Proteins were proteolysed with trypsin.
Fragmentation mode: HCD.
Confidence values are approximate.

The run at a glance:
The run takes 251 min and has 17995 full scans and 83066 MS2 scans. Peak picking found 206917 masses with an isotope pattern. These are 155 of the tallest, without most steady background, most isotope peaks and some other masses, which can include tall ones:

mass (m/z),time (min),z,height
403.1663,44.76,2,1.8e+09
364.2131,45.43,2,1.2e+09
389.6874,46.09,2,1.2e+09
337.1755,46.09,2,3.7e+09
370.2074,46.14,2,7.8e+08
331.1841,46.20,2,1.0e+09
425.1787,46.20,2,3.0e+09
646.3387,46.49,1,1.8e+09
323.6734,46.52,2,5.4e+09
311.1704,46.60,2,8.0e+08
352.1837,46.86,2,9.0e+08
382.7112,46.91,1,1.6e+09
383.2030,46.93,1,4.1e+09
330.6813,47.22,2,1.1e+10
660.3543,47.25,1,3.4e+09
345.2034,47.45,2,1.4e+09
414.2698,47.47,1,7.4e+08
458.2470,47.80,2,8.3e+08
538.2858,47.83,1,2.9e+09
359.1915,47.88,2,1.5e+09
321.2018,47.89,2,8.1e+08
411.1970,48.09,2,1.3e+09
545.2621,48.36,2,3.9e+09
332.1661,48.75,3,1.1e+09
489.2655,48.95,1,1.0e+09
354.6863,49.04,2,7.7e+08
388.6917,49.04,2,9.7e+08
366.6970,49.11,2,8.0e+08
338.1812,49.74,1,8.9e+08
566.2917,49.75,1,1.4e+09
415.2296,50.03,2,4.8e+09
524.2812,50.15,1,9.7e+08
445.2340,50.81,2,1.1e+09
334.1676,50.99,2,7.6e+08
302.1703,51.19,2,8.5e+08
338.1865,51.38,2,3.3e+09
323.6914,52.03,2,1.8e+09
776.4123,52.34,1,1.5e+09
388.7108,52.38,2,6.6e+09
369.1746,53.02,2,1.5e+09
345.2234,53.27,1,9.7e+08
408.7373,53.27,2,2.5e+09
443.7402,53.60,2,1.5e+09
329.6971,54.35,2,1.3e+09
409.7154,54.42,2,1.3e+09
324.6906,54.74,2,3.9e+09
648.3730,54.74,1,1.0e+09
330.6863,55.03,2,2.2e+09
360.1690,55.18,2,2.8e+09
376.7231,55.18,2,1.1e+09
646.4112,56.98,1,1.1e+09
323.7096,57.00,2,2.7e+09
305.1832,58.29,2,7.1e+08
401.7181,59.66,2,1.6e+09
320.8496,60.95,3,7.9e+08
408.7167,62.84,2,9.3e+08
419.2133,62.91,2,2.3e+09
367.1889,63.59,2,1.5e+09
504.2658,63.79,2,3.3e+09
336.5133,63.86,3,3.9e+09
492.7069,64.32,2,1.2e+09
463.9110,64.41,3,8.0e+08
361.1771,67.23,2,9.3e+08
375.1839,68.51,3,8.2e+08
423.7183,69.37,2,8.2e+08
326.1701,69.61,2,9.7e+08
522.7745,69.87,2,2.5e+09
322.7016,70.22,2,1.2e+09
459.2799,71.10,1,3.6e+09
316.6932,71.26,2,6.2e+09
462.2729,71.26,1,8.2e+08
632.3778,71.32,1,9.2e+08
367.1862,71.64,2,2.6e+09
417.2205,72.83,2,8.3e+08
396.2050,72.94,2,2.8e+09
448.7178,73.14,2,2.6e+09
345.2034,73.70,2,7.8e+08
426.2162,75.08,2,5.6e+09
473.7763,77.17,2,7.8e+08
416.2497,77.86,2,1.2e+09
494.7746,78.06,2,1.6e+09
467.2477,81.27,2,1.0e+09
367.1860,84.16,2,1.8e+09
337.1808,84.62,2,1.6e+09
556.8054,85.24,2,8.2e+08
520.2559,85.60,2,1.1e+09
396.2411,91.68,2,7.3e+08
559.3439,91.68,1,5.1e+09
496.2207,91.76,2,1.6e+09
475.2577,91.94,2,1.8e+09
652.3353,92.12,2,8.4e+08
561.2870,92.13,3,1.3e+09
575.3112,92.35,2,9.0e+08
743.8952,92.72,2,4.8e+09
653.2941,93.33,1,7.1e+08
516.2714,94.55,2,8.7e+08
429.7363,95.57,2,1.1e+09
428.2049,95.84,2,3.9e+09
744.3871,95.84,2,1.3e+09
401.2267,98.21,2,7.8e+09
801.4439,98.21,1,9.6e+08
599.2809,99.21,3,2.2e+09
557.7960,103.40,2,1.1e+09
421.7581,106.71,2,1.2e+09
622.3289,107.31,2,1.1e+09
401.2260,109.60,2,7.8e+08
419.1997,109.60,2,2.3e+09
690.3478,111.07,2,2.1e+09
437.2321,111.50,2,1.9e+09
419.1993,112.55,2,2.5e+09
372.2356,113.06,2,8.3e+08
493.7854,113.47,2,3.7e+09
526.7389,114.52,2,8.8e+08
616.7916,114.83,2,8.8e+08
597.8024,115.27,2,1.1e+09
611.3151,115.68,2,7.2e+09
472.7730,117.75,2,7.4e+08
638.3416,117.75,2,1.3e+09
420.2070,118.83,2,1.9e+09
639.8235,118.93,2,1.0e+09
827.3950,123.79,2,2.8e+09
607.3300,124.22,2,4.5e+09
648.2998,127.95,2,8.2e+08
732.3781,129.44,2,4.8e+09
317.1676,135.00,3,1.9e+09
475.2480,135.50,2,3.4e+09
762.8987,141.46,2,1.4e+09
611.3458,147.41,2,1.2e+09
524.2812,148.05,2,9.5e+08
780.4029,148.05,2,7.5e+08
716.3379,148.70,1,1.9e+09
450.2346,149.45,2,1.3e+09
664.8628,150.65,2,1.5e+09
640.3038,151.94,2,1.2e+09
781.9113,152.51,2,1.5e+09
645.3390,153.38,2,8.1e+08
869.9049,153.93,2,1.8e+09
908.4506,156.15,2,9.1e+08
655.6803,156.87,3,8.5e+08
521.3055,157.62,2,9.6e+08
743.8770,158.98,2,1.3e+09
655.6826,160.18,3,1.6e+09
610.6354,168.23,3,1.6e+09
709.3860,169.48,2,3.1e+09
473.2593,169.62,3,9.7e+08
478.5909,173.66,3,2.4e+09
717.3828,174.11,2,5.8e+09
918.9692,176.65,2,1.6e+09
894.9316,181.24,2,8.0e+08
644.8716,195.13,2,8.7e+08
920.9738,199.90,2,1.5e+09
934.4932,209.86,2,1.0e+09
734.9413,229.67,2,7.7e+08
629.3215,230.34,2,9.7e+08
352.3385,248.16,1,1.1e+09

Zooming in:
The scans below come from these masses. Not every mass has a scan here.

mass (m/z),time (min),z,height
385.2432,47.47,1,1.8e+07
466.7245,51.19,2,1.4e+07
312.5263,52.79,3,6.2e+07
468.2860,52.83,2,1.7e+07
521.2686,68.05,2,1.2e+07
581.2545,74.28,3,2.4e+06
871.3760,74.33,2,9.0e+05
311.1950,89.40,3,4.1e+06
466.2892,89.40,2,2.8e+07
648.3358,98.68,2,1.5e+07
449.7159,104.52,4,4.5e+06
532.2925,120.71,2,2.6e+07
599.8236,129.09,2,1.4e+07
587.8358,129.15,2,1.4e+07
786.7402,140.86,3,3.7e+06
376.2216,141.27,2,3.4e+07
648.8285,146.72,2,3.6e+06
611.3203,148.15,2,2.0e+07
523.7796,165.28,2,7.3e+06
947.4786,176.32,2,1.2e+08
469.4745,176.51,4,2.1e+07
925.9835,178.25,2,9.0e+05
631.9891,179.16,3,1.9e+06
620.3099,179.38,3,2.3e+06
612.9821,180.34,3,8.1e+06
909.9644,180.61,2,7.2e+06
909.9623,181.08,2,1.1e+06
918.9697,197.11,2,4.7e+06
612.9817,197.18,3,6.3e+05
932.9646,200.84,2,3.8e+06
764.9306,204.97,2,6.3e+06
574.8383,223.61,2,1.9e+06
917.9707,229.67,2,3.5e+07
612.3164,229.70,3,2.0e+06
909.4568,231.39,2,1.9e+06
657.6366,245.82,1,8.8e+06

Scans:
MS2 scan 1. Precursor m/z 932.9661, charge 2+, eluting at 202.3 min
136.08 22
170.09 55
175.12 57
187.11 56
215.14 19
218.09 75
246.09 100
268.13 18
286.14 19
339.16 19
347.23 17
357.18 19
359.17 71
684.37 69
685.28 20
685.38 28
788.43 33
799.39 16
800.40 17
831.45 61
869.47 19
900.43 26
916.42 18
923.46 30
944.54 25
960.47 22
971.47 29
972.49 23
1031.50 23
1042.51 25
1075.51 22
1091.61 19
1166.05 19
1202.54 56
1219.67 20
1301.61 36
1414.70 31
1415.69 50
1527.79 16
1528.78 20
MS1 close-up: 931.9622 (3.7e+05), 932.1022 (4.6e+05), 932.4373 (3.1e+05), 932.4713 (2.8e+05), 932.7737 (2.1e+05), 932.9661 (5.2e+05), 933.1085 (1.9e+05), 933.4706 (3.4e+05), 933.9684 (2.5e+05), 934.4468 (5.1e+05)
Peptide call: (fo)-AVSADSSGAFIGGGELASLK, 0.30; AVS(fo)ADSSGAFIGGGELASLK, 0.05
Positional isomers that this scan does not fully resolve.
Marked peaks, taking the likeliest candidate:
  831.45 y9
  944.54 y10
  1219.67 y13
  685.28 b8-H2O
  1091.61 y11
  339.16 b4-H2O
  357.18 b4
  286.14 b3
  268.13 b3-H2O
  347.23 y3

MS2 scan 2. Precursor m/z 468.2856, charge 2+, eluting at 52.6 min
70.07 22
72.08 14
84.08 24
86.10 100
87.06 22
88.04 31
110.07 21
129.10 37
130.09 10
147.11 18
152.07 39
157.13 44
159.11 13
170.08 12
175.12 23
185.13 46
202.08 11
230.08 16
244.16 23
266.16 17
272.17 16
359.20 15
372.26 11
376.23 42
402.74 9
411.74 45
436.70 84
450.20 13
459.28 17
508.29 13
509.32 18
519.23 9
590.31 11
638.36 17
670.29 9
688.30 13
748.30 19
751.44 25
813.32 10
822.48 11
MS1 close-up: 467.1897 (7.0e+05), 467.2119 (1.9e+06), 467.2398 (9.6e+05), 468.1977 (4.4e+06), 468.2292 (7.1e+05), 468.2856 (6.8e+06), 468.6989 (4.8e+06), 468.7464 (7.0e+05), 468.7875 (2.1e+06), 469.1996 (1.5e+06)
Peptide call: LALEHKPK, 0.99
Marked peaks:
  86.10 imm(L/I)
  185.13 b2
  411.74 y7++
  157.13 a2
  376.23 y6++
  129.10 y1-H2O
  751.44 y6
  84.08 imm(K-NH3)
  244.16 y2
  70.07 imm(P)
  110.07 imm(H)
  509.32 y4
  147.11 y1
  266.16 internal HK
  638.36 y5
  459.28 parent-H2O++
  508.29 internal LEHK
  822.48 y7
  372.26 y3
  130.09 y1-NH3
  402.74 y7-H2O++

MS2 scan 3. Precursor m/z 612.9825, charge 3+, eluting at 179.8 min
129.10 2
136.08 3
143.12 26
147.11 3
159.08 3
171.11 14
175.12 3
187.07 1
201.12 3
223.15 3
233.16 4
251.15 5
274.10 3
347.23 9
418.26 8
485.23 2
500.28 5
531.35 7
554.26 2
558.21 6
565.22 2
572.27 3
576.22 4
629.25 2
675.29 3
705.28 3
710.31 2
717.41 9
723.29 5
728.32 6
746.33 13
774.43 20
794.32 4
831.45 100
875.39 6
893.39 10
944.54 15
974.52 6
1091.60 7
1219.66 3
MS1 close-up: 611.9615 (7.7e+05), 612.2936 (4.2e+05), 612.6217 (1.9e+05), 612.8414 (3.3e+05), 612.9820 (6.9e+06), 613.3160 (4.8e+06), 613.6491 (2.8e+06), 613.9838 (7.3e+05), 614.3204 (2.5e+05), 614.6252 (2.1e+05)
Peptide call: AVSADSSGAFIGGGELASLK, 0.99
Marked peaks:
  831.45 y9
  143.12 a2
  774.43 y8
  944.54 y10
  171.11 b2
  746.33 b9
  893.39 b10
  347.23 y3
  717.41 y7
  418.26 y4
  531.35 y5
  1091.60 y11
  875.39 b10-H2O
  728.32 b9-H2O
  201.12 y4-NH3++
  159.08 internal SA
  675.29 b8
  274.10 internal SAD
  1219.66 y13
  147.11 y1
  129.10 y1-H2O
  187.07 internal AD

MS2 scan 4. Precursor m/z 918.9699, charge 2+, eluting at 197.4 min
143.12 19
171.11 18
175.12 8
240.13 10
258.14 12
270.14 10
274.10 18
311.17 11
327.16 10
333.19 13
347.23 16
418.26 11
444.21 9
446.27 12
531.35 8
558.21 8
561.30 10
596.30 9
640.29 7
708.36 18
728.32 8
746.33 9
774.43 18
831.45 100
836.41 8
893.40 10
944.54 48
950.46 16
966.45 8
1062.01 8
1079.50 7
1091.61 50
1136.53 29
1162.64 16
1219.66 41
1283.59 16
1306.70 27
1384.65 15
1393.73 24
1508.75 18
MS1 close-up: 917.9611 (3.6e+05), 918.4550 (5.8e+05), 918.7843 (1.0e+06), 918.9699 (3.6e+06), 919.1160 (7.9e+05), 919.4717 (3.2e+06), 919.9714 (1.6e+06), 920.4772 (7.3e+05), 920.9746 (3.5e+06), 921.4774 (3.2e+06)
The same neutral mass as scan 3, at another charge, but 18 min later. Shared peaks include scan 3's y3, y4, y5, y8, y9, y10, y11 and y13.
Peptide call: AVSADSSGAFIGGGELASLK, 0.99
Marked peaks:
  831.45 y9
  1091.61 y11
  944.54 y10
  1219.66 y13
  1306.70 y14
  1393.73 y15
  143.12 a2
  274.10 internal SAD
  774.43 y8
  1508.75 y16
  171.11 b2
  347.23 y3
  1162.64 y12
  258.14 b3
  418.26 y4
  311.17 b4-H2O
  893.40 b10
  240.13 b3-H2O
  746.33 b9
  444.21 b5
  531.35 y5
  728.32 b9-H2O

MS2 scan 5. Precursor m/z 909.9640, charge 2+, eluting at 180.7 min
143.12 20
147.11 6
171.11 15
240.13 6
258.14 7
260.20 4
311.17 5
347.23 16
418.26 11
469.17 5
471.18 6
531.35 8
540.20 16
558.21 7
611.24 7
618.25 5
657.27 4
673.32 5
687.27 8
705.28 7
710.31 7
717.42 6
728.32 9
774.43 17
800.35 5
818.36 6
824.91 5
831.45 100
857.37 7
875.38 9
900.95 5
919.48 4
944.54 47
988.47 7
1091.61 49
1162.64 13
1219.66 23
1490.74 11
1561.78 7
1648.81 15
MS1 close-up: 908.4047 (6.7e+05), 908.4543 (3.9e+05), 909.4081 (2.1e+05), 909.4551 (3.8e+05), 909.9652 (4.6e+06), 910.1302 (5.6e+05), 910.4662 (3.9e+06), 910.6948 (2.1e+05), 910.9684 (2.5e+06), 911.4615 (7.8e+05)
Peptide call: AVSAD(-h2o)SSGAFIGGGELASLK, 0.40; AVSADS(-h2o)SGAFIGGGELASLK, 0.25; AVSADSS(-h2o)GAFIGGGELASLK, 0.25
Positional isomers that this scan does not fully resolve.
Marked peaks, taking the likeliest candidate:
  831.45 y9
  1091.61 y11
  944.54 y10
  1219.66 y13
  143.12 a2
  774.43 y8
  347.23 y3
  171.11 b2
  1648.81 y18
  1162.64 y12
  1490.74 y16
  418.26 y4
  875.38 b10
  728.32 b9
  531.35 y5
  258.14 b3
  1561.78 y17
  988.47 b11
  710.31 b9-H2O
  857.37 b10-H2O
  147.11 y1
  240.13 b3-H2O
  824.91 y18++
  311.17 b4-H2O
  900.95 parent-H2O++
  260.20 y2

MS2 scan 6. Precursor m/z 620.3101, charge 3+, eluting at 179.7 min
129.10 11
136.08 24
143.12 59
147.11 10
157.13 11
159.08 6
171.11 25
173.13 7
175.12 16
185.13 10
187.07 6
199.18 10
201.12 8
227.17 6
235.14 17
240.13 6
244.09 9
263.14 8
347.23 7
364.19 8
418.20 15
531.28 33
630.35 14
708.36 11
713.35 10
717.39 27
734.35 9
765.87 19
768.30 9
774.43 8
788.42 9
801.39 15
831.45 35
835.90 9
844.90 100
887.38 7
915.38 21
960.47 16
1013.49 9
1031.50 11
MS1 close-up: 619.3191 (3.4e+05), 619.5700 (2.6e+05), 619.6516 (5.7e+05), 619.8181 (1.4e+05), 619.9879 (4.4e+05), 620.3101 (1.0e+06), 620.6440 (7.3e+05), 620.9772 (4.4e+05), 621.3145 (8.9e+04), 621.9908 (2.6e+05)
Peptide call: AVSADSSGAFIGGGELASLK plus a sodium ion in place of a proton (+21.982 Da), site not determined, 0.40
Marked peaks:
  844.90 y18++
  143.12 a2
  831.45 y9
  171.11 b2
  915.38 b10
  765.87 y16++
  801.39 y17++
  129.10 y1-H2O
  157.13 internal LA-CO
  147.11 y1
  185.13 internal LA
  768.30 b9
  244.09 internal GGE
  835.90 y18-H2O++
  774.43 y8
  201.12 y4-NH3++
  347.23 y3
  887.38 a10
  187.07 internal GE
  159.08 internal SA
  240.13 b3-H2O

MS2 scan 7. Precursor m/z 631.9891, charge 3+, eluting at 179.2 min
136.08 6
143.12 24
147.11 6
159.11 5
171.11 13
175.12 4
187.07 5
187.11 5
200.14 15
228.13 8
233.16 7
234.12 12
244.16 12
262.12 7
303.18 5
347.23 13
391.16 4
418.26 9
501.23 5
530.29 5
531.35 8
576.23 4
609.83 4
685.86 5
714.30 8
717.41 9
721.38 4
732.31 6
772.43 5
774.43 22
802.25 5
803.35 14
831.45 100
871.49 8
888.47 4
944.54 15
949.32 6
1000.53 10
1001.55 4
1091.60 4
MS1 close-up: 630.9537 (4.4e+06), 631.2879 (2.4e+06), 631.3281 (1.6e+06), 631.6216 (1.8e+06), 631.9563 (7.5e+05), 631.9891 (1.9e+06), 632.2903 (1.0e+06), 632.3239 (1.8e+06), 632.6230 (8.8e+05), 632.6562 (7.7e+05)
Compared with scan 3, the neutral mass is about 57.02 Da heavier. The peaks in common include that scan's y3, y4, y5, y7, y8, y9, y10 and y11. Moved by the same mass: that scan's b2 to 228.13, b8 to 732.31, b9 to 803.35.
Peptide call: (cam)-AVSADSSGAFIGGGELASLK, 0.55; AVSAD(cam)SSGAFIGGGELASLK, 0.10
Positional isomers that this scan does not fully resolve.
Marked peaks, taking the likeliest candidate:
  831.45 y9
  143.12 internal IG-CO
  774.43 y8
  944.54 y10
  200.14 a2
  803.35 b9
  347.23 y3
  171.11 internal IG
  418.26 y4
  717.41 y7
  531.35 y5
  228.13 b2
  714.30 b8-H2O
  732.31 b8
  147.11 y1
  187.11 internal VS
  501.23 b5
  159.11 internal VS-CO
  187.07 internal AD
  1091.60 y11

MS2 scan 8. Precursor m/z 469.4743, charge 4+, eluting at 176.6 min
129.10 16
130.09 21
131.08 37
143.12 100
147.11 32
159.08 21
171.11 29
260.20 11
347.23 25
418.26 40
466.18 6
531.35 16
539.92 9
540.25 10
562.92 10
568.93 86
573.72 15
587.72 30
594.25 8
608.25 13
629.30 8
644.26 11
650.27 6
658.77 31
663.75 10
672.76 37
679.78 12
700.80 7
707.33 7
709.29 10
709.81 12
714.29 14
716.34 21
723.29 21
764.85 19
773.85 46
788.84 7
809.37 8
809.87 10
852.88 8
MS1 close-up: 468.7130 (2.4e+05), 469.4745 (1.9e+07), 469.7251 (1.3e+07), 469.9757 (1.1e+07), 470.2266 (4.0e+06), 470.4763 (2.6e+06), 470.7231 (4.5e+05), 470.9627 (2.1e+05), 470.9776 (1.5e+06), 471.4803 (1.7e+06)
Compared with scan 3, the neutral mass is about 37.94 Da heavier. Recurring here: scan 3's b2, y1, y3, y4 and y5.
Peptide call: AVSADSSGAFIGGGELASLK + a calcium ion in place of two protons (+37.947 Da) (site open), 0.90
Marked peaks:
  143.12 a2
  773.85 y16++
  418.26 y4
  131.08 internal SA-CO
  147.11 y1
  171.11 b2
  347.23 y3
  716.34 y15++
  130.09 y1-NH3
  159.08 internal SA
  764.85 y16-H2O++
  531.35 y5
  129.10 y1-H2O
  260.20 y2
  809.87 y17++ isotope
  809.37 y17++
  852.88 y18++
  629.30 y13++
  707.33 y15-H2O++

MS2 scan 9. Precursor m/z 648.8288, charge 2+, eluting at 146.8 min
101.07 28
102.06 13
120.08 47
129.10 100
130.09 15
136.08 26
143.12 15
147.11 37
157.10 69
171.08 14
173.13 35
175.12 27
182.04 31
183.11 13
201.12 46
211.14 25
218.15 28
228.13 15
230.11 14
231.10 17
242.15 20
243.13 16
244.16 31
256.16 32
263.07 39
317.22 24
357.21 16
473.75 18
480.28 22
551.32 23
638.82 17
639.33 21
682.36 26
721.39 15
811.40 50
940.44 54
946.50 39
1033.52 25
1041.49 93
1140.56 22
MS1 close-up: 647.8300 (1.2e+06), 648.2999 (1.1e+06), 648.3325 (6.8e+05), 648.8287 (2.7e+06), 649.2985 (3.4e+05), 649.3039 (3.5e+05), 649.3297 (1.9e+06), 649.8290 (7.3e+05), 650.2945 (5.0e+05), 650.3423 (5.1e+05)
Peptide call: GVVTEEMAYVAK, 0.99
Marked peaks:
  129.10 a2
  1041.49 y9
  157.10 b2
  940.44 y8
  811.40 y7
  201.12 y2-NH3
  147.11 y1
  256.16 b3
  218.15 y2
  682.36 y6
  136.08 imm(Y)
  317.22 y3
  551.32 y5
  480.28 y4
  1140.56 y10
  231.10 internal TE
  357.21 b4
  130.09 y1-NH3
  102.06 imm(E)

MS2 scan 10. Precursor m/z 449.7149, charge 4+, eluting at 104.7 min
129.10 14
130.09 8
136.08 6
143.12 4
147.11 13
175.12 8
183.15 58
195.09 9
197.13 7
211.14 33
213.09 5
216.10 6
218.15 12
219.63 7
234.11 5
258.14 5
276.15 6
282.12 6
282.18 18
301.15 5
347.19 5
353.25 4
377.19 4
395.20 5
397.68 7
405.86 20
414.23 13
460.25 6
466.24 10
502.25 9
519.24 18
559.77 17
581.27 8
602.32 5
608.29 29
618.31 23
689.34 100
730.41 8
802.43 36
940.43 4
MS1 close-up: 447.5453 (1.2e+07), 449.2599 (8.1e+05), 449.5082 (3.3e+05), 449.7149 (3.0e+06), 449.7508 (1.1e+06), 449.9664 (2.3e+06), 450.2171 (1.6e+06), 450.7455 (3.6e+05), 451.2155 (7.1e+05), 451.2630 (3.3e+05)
Peptide call: GHSLADPDELRAEEEK, 0.99
Marked peaks:
  608.29 y10++
  405.86 y10+++
  559.77 y9++
  129.10 y1-H2O
  147.11 y1
  466.24 b5
  502.25 y8++
  195.09 b2
  130.09 y1-NH3
  581.27 b6
  282.12 b3
  276.15 y2
  395.20 b4
  258.14 y2-H2O
  377.19 b4-H2O

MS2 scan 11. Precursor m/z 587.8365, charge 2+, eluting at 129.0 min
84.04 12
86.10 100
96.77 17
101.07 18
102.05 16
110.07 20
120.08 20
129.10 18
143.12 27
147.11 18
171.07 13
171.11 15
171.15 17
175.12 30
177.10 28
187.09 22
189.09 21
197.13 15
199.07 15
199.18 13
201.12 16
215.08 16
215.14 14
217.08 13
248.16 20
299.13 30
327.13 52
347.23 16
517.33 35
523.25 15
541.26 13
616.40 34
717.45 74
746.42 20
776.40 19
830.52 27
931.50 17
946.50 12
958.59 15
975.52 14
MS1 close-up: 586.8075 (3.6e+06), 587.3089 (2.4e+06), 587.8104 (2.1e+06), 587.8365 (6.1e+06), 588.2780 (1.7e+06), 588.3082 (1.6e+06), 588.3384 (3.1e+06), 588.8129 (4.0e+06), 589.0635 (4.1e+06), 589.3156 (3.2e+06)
Peptide call: ESGALTVGIVTK, 0.99
Marked peaks:
  86.10 imm(L/I)
  717.45 y7
  327.13 b4-H2O
  517.33 y5
  616.40 y6
  143.12 internal GI-CO
  189.09 a2
  248.16 y2
  147.11 y1
  129.10 y1-H2O
  347.23 y3
  201.12 internal TV
  102.05 a1
  197.13 internal LT-H2O
  199.07 b2-H2O
  958.59 y10
  171.11 internal GI
  215.14 internal LT
  217.08 b2
  541.26 b6-H2O
  84.04 imm(E-H2O)

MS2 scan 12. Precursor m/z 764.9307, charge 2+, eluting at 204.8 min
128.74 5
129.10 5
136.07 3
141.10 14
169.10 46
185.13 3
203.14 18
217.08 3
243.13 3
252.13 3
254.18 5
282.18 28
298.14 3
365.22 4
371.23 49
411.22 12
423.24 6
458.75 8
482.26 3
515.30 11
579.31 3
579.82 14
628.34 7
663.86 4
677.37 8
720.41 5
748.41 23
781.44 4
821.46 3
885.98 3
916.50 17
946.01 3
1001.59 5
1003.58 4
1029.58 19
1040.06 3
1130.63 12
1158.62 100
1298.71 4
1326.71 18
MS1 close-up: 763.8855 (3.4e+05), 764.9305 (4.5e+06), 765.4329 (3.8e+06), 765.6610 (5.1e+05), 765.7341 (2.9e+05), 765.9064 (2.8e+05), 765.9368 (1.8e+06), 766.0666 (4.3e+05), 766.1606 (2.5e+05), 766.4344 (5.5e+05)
Peptide call: RFPLYAPALEPALA, 0.99
Marked peaks:
  1158.62 b10
  371.23 y4
  169.10 internal AP
  282.18 internal PAL
  748.41 b6
  1029.58 b9
  1326.71 b12
  203.14 y2
  916.50 b8
  141.10 internal AP-CO
  579.82 b10++
  411.22 internal PALE
  1130.63 a10
  515.30 b9++
  677.37 b5
  458.75 b8++
  628.34 b11++
  423.24 b7++
  1001.59 a9
  720.41 a6
  663.86 b12++
  1298.71 a12
  781.44 y8
  136.07 imm(Y)
  185.13 y2-H2O
  482.26 y5-H2O
  243.13 internal LE
  298.14 internal EPA
  579.31 internal PALEPA

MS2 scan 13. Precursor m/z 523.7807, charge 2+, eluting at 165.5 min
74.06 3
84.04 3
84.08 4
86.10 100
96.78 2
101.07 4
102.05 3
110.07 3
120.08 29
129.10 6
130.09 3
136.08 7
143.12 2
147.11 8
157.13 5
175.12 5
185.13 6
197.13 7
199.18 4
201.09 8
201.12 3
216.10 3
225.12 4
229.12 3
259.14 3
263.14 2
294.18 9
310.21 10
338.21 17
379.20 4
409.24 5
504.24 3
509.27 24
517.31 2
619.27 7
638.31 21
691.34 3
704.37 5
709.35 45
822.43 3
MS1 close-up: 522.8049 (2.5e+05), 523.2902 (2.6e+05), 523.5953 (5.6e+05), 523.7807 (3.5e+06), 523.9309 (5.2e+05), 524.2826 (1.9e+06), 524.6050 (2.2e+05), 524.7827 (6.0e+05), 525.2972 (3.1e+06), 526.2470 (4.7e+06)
Peptide call: (pyro)-QILAESQFK, 0.70; (pyro)-QIALESQFK, 0.05
The order of two neighbouring residues is in doubt.
Marked peaks, taking the likeliest candidate:
  86.10 imm(L/I)
  709.35 y6
  120.08 imm(F)
  509.27 y4
  638.31 y5
  338.21 b3
  310.21 a3
  294.18 y2
  201.09 internal AE
  147.11 y1
  197.13 a2
  185.13 internal LA
  129.10 y1-H2O
  157.13 internal LA-CO
  409.24 b4
  84.08 imm(K-NH3)
  225.12 b2
  101.07 imm(Q)
  130.09 y1-NH3
  84.04 a1
  822.43 y7
  216.10 internal SQ
  691.34 y6-H2O
  102.05 imm(E)

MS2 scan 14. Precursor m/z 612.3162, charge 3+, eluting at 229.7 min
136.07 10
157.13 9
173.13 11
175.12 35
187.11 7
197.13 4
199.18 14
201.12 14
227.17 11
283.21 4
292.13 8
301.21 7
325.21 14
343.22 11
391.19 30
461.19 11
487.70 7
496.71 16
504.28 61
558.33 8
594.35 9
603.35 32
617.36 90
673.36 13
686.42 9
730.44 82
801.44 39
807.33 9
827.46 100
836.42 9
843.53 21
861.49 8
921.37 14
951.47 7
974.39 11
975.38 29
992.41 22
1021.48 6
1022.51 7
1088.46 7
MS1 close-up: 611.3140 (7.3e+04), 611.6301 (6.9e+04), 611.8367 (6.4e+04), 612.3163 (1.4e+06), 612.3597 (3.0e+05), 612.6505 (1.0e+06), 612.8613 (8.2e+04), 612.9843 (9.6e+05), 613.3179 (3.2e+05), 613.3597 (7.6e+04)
Peptide call: QIC(cam)EFENALLLLTDR, 0.99
Marked peaks:
  617.36 y5
  730.44 y6
  504.28 y4
  175.12 y1
  391.19 y3
  975.38 b8-NH3
  992.41 b8
  843.53 y7
  921.37 b7
  199.18 internal LL-CO
  974.39 b8-H2O
  227.17 internal LL
  807.33 b6
  1088.46 b9-NH3

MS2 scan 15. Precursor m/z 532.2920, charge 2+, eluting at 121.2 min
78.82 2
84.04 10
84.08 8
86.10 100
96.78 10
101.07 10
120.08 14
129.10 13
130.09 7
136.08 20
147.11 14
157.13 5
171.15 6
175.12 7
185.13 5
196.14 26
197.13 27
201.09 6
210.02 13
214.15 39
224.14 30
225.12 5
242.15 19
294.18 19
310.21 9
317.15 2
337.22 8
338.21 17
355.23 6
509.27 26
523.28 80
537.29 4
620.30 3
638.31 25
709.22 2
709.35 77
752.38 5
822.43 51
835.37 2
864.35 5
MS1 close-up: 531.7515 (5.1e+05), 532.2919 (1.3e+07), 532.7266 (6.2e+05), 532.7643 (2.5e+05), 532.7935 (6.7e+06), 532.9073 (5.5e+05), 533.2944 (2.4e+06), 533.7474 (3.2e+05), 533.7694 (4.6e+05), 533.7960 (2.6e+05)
Peptide call: QILAESQFK, 0.75
Marked peaks:
  86.10 imm(L/I)
  523.28 parent-H2O++
  709.35 y6
  822.43 y7
  214.15 a2
  224.14 b2-H2O
  509.27 y4
  638.31 y5
  242.15 b2
  294.18 y2
  338.21 b3-NH3
  120.08 imm(F)
  147.11 y1
  129.10 y1-H2O
  101.07 a1
  84.04 imm(E-H2O)
  337.22 b3-H2O
  84.08 imm(K-NH3)
  130.09 y1-NH3
  201.09 internal AE
  355.23 b3
  225.12 b2-NH3
  185.13 internal LA
  752.38 b7-H2O
  157.13 internal LA-CO
  537.29 b5-H2O
  620.30 y5-H2O

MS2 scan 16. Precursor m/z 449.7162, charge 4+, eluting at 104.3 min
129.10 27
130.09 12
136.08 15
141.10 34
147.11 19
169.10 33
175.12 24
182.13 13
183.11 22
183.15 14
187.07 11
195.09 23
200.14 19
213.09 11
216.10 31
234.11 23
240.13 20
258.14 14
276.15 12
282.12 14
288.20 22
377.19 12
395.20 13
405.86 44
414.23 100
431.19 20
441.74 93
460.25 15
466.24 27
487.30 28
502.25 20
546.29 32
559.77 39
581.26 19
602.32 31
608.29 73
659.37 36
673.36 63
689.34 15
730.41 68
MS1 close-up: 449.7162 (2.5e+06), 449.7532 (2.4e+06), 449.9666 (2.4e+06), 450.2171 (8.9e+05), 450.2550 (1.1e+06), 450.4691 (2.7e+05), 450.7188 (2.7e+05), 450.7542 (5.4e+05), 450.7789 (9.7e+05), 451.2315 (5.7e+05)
The same precursor as scan 10 and at about the same time. The peaks in common include that scan's b5, b6, y1, y2, y8++, y9++, y10++ and y10+++.
Peptide call: GHSLADPDELRAEEEK, 0.99
Marked peaks:
  608.29 y10++
  405.86 y10+++
  559.77 y9++
  466.24 b5
  129.10 y1-H2O
  195.09 b2
  502.25 y8++
  581.26 b6
  147.11 y1
  282.12 b3
  258.14 y2-H2O
  395.20 b4
  130.09 y1-NH3
  276.15 y2
  377.19 b4-H2O

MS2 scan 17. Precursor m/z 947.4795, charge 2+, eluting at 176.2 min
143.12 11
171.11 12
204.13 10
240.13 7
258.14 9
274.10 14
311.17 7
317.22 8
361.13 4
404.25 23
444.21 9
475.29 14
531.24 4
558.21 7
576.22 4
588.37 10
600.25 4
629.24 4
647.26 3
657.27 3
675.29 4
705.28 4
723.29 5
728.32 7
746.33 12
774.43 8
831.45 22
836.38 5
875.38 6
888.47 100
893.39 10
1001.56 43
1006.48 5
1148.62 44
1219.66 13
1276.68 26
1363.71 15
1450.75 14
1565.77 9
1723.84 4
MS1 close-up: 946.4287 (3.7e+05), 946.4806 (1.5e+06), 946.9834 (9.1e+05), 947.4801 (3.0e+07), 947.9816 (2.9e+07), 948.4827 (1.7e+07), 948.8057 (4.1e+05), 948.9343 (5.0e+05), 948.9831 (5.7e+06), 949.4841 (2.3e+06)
Peptide call: no reliable match

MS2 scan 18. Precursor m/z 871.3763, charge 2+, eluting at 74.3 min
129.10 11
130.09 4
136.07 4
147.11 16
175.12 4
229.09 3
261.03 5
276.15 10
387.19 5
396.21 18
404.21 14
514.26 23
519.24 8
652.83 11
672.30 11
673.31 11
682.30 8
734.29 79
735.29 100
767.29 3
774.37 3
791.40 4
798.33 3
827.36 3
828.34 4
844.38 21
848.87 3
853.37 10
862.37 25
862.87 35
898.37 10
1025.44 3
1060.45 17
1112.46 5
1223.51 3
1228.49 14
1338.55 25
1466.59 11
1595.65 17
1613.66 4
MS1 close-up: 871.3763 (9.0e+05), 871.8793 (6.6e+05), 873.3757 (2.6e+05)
Peptide call: RELDNTDSEYDQEK, 0.99
Marked peaks:
  862.87 parent-NH3++
  1338.55 b11
  862.37 parent-H2O++
  514.26 b4
  844.38 b7
  1060.45 b9
  1595.65 b13
  147.11 y1
  1228.49 y10
  404.21 y3
  1466.59 b12
  129.10 y1-H2O
  898.37 y7
  276.15 y2
  682.30 y5
  519.24 y4
  387.19 y3-NH3
  136.07 imm(Y)
  130.09 y1-NH3
  1223.51 b10
  798.33 b13++

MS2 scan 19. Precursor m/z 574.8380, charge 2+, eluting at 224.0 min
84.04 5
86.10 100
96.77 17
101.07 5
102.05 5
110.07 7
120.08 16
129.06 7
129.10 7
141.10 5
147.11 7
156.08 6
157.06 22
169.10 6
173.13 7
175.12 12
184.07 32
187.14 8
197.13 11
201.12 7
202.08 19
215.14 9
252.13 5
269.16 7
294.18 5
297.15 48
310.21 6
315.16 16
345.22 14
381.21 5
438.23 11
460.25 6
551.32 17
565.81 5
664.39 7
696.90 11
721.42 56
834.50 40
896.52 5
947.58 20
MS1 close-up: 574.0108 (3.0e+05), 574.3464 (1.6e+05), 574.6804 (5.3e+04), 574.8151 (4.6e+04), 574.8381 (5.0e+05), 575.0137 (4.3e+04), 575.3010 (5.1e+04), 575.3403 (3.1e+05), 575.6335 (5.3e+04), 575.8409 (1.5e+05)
Peptide call: (cam)-GSLLGIIGSFK, 0.70
Marked peaks:
  86.10 imm(L/I)
  721.42 y7
  297.15 b3-H2O
  834.50 y8
  184.07 b2-H2O
  947.58 y9
  202.08 b2
  551.32 y5
  315.16 b3
  120.08 imm(F)
  438.23 y4
  664.39 y6
  173.13 internal SL-CO
  129.10 y1-H2O
  201.12 internal SL
  147.11 y1
  294.18 y2
  381.21 y3

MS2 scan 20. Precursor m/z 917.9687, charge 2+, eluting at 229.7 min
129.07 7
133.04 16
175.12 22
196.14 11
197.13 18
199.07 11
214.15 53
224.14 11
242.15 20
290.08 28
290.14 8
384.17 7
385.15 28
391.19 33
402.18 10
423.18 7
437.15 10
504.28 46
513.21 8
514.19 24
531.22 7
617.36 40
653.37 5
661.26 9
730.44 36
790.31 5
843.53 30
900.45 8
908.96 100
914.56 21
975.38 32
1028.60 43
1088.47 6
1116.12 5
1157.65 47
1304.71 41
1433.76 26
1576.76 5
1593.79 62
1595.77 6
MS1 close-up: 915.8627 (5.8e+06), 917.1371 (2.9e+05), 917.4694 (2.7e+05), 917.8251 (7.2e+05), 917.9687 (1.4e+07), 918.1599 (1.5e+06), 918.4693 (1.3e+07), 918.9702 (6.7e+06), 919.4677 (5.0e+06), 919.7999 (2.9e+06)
Same neutral mass as scan 14, at another charge and at about the same time. Recurring here: scan 14's y1, y3, y4, y5, y6 and y7.
Peptide call: QIC(cam)EFENALLLLTDR, 0.99
Marked peaks:
  908.96 parent-H2O++
  1593.79 y13
  214.15 a2
  1157.65 y10
  504.28 y4
  1028.60 y9
  1304.71 y11
  617.36 y5
  730.44 y6
  391.19 y3
  975.38 b8-NH3
  843.53 y7
  385.15 b3-NH3
  290.08 internal C(cam)E
  1433.76 y12
  514.19 b4-NH3
  175.12 y1
  914.56 y8
  242.15 b2
  133.04 imm(C(cam))
  224.14 b2-H2O
  402.18 b3
  437.15 internal C(cam)EF
  661.26 b5-NH3
  290.14 y2
  513.21 b4-H2O
  384.17 b3-H2O
  531.22 b4
  1088.47 b9-NH3
  1576.76 y13-NH3
  790.31 b6-NH3

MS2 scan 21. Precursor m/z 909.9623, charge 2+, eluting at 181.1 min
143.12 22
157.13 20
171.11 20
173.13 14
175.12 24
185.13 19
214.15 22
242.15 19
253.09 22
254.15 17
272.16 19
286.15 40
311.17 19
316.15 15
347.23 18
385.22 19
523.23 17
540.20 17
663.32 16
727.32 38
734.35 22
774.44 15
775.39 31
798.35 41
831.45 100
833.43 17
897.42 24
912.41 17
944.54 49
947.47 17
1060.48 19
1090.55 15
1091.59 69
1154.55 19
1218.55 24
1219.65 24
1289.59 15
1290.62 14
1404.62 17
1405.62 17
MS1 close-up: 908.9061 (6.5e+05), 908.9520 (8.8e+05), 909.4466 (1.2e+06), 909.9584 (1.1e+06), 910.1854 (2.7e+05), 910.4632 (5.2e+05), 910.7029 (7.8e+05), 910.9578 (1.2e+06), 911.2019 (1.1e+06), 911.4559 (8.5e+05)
Peptide call: AVSAD(-h2o)SSGAFIGGGELASLK, 0.15; AVSADS(-h2o)SGAFIGGGELASLK, 0.10; AVSADSS(-h2o)GAFIGGGELASLK, 0.10; AVS(-h2o)ADSSGAFIGGGELASLK, 0.05
Positional isomers that this scan does not fully resolve.
Marked peaks, taking the likeliest candidate:
  831.45 y9
  944.54 y10
  143.12 a2
  171.11 b2
  311.17 b4-H2O
  272.16 internal LAS
  347.23 y3
  254.15 internal LAS-H2O
  774.44 y8

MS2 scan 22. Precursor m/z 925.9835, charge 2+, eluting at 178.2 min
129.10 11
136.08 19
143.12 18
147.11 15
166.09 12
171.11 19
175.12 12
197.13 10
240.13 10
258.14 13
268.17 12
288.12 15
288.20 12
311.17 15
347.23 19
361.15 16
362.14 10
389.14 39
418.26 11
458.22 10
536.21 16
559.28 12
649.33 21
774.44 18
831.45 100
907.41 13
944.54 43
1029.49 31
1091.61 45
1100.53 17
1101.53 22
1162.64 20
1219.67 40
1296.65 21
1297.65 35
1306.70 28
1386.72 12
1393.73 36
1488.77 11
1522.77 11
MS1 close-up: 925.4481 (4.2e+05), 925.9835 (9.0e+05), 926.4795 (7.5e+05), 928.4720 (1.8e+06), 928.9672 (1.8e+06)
Peptide call: none found

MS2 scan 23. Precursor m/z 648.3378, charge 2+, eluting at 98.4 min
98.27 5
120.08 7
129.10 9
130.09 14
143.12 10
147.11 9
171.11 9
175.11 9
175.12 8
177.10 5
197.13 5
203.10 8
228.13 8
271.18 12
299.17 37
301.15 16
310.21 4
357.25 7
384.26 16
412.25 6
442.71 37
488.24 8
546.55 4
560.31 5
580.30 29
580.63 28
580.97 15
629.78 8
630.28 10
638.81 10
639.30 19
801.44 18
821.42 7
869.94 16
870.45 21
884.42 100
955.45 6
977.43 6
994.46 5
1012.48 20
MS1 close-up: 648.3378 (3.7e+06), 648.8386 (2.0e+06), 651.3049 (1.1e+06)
Peptide call: IGIGAPGQNPSER, 0.99
Marked peaks:
  884.42 y8
  442.71 y8++
  299.17 internal GIGA
  1012.48 y10
  384.26 a5
  143.12 a2
  171.11 b2
  228.13 internal GIG
  488.24 y4
  175.12 y1
  955.45 y9
  412.25 b5
  994.46 y10-H2O

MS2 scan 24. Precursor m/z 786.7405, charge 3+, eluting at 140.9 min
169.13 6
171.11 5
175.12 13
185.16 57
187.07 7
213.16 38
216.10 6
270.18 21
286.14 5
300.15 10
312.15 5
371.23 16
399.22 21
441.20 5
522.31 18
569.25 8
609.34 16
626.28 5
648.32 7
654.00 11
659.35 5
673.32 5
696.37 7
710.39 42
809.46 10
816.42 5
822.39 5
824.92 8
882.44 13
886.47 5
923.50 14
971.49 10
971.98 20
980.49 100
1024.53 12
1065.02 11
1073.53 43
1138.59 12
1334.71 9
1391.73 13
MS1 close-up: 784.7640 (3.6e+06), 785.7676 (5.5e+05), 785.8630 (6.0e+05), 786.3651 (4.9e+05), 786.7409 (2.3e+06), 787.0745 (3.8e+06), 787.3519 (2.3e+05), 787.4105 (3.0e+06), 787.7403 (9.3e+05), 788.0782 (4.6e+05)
Peptide call: VLGEPVDEQGPVNTNVTSPIHR, 0.99
Marked peaks:
  980.49 y18++
  185.16 a2
  1073.53 y20++
  710.39 y6
  213.16 b2
  399.22 b4
  270.18 b3
  971.98 y18-NH3++
  522.31 y4
  609.34 y5
  371.23 a4
  923.50 y8
  882.44 y16++
  1391.73 y13
  175.12 y1
  1138.59 y10
  1065.02 y20-NH3++
  971.49 y18-H2O++
  300.15 internal LGE
  809.46 y7
  1334.71 y12
  824.92 y15++
  569.25 internal PVDEQ
  696.37 y13++
  187.07 internal GE
  216.10 internal NT
  312.15 internal PVD
  659.35 y12-NH3++
  286.14 internal TSP
  626.28 internal PVDEQG
  171.11 internal LG
  441.20 internal EPVD

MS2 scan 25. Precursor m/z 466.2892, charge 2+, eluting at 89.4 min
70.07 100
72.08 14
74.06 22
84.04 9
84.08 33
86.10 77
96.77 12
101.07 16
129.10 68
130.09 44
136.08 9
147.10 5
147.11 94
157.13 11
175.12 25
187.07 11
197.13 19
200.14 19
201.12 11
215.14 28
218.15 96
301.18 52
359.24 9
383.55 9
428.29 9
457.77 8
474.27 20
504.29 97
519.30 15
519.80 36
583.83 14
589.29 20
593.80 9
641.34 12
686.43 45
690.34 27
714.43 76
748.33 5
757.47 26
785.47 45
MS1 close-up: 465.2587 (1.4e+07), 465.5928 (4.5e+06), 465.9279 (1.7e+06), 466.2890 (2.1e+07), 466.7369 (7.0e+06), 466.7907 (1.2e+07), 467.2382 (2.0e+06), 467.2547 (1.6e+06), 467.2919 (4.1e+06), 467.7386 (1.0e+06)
Peptide call: RLAYPIAK, 0.90
Marked peaks:
  70.07 imm(P)
  504.29 b4
  218.15 y2
  147.11 y1
  86.10 imm(L/I)
  714.43 b6
  129.10 y1-H2O
  301.18 b5++
  785.47 b7
  686.43 a6
  130.09 y1-NH3
  84.08 imm(K-NH3)
  757.47 a7
  200.14 y2-H2O
  201.12 y2-NH3
  136.08 imm(Y)
  428.29 y4
  457.77 parent-NH3++

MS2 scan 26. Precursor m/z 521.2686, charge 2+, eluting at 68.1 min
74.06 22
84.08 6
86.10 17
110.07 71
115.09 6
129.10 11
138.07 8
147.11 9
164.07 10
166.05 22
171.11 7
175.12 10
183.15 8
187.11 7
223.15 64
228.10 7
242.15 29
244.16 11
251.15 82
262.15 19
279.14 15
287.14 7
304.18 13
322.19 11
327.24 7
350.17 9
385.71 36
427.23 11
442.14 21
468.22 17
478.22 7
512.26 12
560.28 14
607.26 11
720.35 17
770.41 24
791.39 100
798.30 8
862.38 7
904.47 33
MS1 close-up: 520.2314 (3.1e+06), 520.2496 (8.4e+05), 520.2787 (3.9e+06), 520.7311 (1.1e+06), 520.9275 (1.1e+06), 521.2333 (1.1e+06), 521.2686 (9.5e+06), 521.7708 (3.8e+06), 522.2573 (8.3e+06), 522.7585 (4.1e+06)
Peptide call: HLAIESESR, 0.99
Marked peaks:
  791.39 y7
  251.15 b2
  110.07 imm(H)
  223.15 a2
  904.47 y8
  262.15 y2
  720.35 y6
  86.10 imm(L/I)
  304.18 b3-H2O
  512.26 parent-H2O++
  607.26 y5
  322.19 b3
  175.12 y1
  478.22 y4

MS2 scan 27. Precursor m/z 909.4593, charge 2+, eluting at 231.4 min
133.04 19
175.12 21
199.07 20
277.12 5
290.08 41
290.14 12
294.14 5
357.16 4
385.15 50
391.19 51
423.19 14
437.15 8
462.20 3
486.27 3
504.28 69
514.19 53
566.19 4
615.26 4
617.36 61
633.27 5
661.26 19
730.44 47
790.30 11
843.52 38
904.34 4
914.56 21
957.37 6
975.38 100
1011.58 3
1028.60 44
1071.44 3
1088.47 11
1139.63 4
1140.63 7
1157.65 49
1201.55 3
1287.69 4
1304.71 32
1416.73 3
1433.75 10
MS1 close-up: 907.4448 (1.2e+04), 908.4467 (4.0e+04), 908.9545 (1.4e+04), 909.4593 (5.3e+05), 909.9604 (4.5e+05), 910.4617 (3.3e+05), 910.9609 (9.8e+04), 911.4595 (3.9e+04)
Compared with scan 20, this peptide measures about 17.02 Da lighter. Shared peaks include that scan's y5, y6, y7, y8, y9, y10, y11 and y12. Shifted by that mass: scan 20's b3 to 385.15, b4 to 514.19.
Peptide call: (pyro)-QIC(cam)EFENALLLLTDR, 0.99
Marked peaks:
  975.38 b8
  504.28 y4
  617.36 y5
  514.19 b4
  391.19 y3
  385.15 b3
  1157.65 y10
  730.44 y6
  1028.60 y9
  290.08 internal C(cam)E
  843.52 y7
  1304.71 y11
  175.12 y1
  914.56 y8
  133.04 imm(C(cam))
  661.26 b5
  290.14 y2
  790.30 b6
  1088.47 b9
  1433.75 y12
  437.15 internal C(cam)EF
  1140.63 y10-NH3
  957.37 b8-H2O
  277.12 internal EF
  633.27 a5
  1287.69 y11-NH3
  904.34 b7
  1139.63 y10-H2O
  566.19 internal C(cam)EFE
  357.16 a3
  1071.44 b9-NH3
  1011.58 y9-NH3
  1416.73 y12-NH3
  1201.55 b10
  462.20 internal FENA

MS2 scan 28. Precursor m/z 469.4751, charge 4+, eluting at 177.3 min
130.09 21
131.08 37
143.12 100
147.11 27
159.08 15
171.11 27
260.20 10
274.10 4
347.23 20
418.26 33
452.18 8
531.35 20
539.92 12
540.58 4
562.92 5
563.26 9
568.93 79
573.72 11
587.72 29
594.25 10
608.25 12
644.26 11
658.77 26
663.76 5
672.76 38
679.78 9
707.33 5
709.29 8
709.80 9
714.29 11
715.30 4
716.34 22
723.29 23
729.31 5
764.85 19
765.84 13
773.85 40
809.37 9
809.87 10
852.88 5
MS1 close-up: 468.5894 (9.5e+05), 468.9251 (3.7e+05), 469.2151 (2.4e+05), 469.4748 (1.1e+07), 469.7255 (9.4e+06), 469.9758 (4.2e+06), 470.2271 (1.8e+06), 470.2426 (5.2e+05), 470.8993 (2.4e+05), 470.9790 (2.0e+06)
Peptide call: AVSADSSGAFIGGGELASLK, carrying a calcium ion in place of two protons (+37.947 Da) at an undetermined site, 0.40
Marked peaks:
  143.12 a2
  773.85 y16++
  131.08 internal SA-CO
  418.26 y4
  171.11 b2
  147.11 y1
  716.34 y15++
  130.09 y1-NH3
  531.35 y5
  347.23 y3
  764.85 y16-H2O++
  159.08 internal SA
  809.87 y17++ isotope
  260.20 y2
  809.37 y17++
  852.88 y18++
  707.33 y15-H2O++
  274.10 internal SAD

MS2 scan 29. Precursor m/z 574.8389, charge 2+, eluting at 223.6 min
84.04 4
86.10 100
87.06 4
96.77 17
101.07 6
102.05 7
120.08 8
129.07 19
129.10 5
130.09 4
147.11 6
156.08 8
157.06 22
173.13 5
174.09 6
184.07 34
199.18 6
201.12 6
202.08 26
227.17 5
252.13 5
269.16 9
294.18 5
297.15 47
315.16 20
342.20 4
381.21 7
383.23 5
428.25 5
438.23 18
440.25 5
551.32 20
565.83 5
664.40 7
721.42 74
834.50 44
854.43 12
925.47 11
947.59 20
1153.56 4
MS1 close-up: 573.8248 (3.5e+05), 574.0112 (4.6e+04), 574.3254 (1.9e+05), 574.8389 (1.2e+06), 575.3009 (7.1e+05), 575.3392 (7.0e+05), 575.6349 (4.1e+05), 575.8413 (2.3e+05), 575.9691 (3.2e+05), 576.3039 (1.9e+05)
Peptide call: (cam)-GSLLGIIGSFK, 0.70
Marked peaks:
  86.10 imm(L/I)
  721.42 y7
  297.15 b3-H2O
  834.50 y8
  184.07 b2-H2O
  202.08 b2
  551.32 y5
  315.16 b3
  947.59 y9
  438.23 y4
  120.08 imm(F)
  664.40 y6
  381.21 y3
  201.12 internal SL
  199.18 internal LL-CO
  147.11 y1
  174.09 a2
  565.83 parent-H2O++
  294.18 y2
  428.25 b4
  129.10 y1-H2O
  173.13 internal SL-CO
  227.17 internal LL
  87.06 a1
  130.09 y1-NH3

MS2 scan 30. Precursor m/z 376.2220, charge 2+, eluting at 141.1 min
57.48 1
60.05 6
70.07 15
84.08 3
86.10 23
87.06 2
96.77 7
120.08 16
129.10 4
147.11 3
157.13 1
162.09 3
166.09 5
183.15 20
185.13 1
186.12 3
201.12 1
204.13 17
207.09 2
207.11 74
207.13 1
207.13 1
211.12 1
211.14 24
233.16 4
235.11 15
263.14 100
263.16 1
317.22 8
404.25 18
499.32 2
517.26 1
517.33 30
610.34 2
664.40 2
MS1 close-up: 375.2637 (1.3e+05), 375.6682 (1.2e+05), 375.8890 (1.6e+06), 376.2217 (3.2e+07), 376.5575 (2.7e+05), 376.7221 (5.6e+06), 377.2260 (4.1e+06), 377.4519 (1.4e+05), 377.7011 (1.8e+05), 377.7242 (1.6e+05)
Peptide call: SFLSLGK, 0.99
Marked peaks:
  207.11 a2
  517.33 y5
  86.10 imm(L/I)
  404.25 y4
  204.13 y2
  120.08 imm(F)
  235.11 b2
  317.22 y3
  60.05 a1
  129.10 y1-H2O
  84.08 imm(K-NH3)
  147.11 y1
  186.12 y2-H2O
  664.40 y6
  499.32 y5-H2O
  201.12 internal LS

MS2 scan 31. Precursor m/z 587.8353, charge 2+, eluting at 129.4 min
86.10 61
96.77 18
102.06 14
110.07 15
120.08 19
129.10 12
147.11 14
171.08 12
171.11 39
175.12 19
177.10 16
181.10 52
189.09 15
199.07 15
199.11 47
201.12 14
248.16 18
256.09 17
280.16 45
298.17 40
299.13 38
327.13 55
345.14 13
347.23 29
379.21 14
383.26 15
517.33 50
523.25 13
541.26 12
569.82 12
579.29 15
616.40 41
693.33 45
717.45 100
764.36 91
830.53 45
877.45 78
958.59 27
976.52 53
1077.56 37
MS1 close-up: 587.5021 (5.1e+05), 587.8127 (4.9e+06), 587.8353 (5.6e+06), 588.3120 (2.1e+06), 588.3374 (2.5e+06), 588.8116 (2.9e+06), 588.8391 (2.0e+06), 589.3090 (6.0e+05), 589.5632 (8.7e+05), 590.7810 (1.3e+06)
Same precursor as scan 11 and at about the same time. Recurring here: scan 11's y1, y2, y3, y5, y6, y7 and y10.
Peptide call: ESGALTVGIVTK, 0.99
Marked peaks:
  717.45 y7
  86.10 imm(L/I)
  327.13 b4-H2O
  517.33 y5
  830.53 y8
  616.40 y6
  171.11 internal GI
  347.23 y3
  958.59 y10
  248.16 y2
  256.09 b3-H2O
  199.07 b2-H2O
  189.09 a2
  201.12 internal TV
  147.11 y1
  102.06 a1
  345.14 b4
  541.26 b6-H2O
  129.10 y1-H2O

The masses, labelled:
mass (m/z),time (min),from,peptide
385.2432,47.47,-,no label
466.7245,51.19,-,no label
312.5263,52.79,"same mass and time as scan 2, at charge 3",LALEHKPK
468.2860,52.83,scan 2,LALEHKPK
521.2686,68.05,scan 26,HLAIESESR
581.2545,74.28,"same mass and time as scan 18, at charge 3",RELDNTDSEYDQEK
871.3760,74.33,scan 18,RELDNTDSEYDQEK
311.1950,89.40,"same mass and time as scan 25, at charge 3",RLAYPIAK
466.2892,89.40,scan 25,RLAYPIAK
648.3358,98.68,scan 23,IGIGAPGQNPSER
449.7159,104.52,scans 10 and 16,GHSLADPDELRAEEEK
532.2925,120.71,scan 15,QILAESQFK (uncertain)
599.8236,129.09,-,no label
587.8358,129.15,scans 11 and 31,ESGALTVGIVTK
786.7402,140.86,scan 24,VLGEPVDEQGPVNTNVTSPIHR
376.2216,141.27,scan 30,SFLSLGK
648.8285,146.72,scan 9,GVVTEEMAYVAK
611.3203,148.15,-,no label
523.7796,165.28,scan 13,(pyro)-QILAESQFK (uncertain)
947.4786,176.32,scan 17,no label
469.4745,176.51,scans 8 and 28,AVSADSSGAFIGGGELASLK + a calcium ion in place of two protons (+37.947 Da) (site open)
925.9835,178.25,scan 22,no label
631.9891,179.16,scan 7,(cam)-AVSADSSGAFIGGGELASLK (uncertain)
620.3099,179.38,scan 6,AVSADSSGAFIGGGELASLK with a sodium ion in place of a proton (+21.982 Da) (unlocalised) (only a guess)
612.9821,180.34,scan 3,AVSADSSGAFIGGGELASLK
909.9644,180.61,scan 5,AVSAD(-h2o)SSGAFIGGGELASLK (site uncertain)
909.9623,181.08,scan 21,AVSAD(-h2o)SSGAFIGGGELASLK (only a guess)
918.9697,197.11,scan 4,AVSADSSGAFIGGGELASLK
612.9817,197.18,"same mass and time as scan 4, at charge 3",AVSADSSGAFIGGGELASLK
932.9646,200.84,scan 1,(fo)-AVSADSSGAFIGGGELASLK (only a guess)
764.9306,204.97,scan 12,RFPLYAPALEPALA
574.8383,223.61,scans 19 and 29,(cam)-GSLLGIIGSFK (uncertain)
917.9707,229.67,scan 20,QIC(cam)EFENALLLLTDR
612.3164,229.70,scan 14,QIC(cam)EFENALLLLTDR
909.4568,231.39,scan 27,(pyro)-QIC(cam)EFENALLLLTDR
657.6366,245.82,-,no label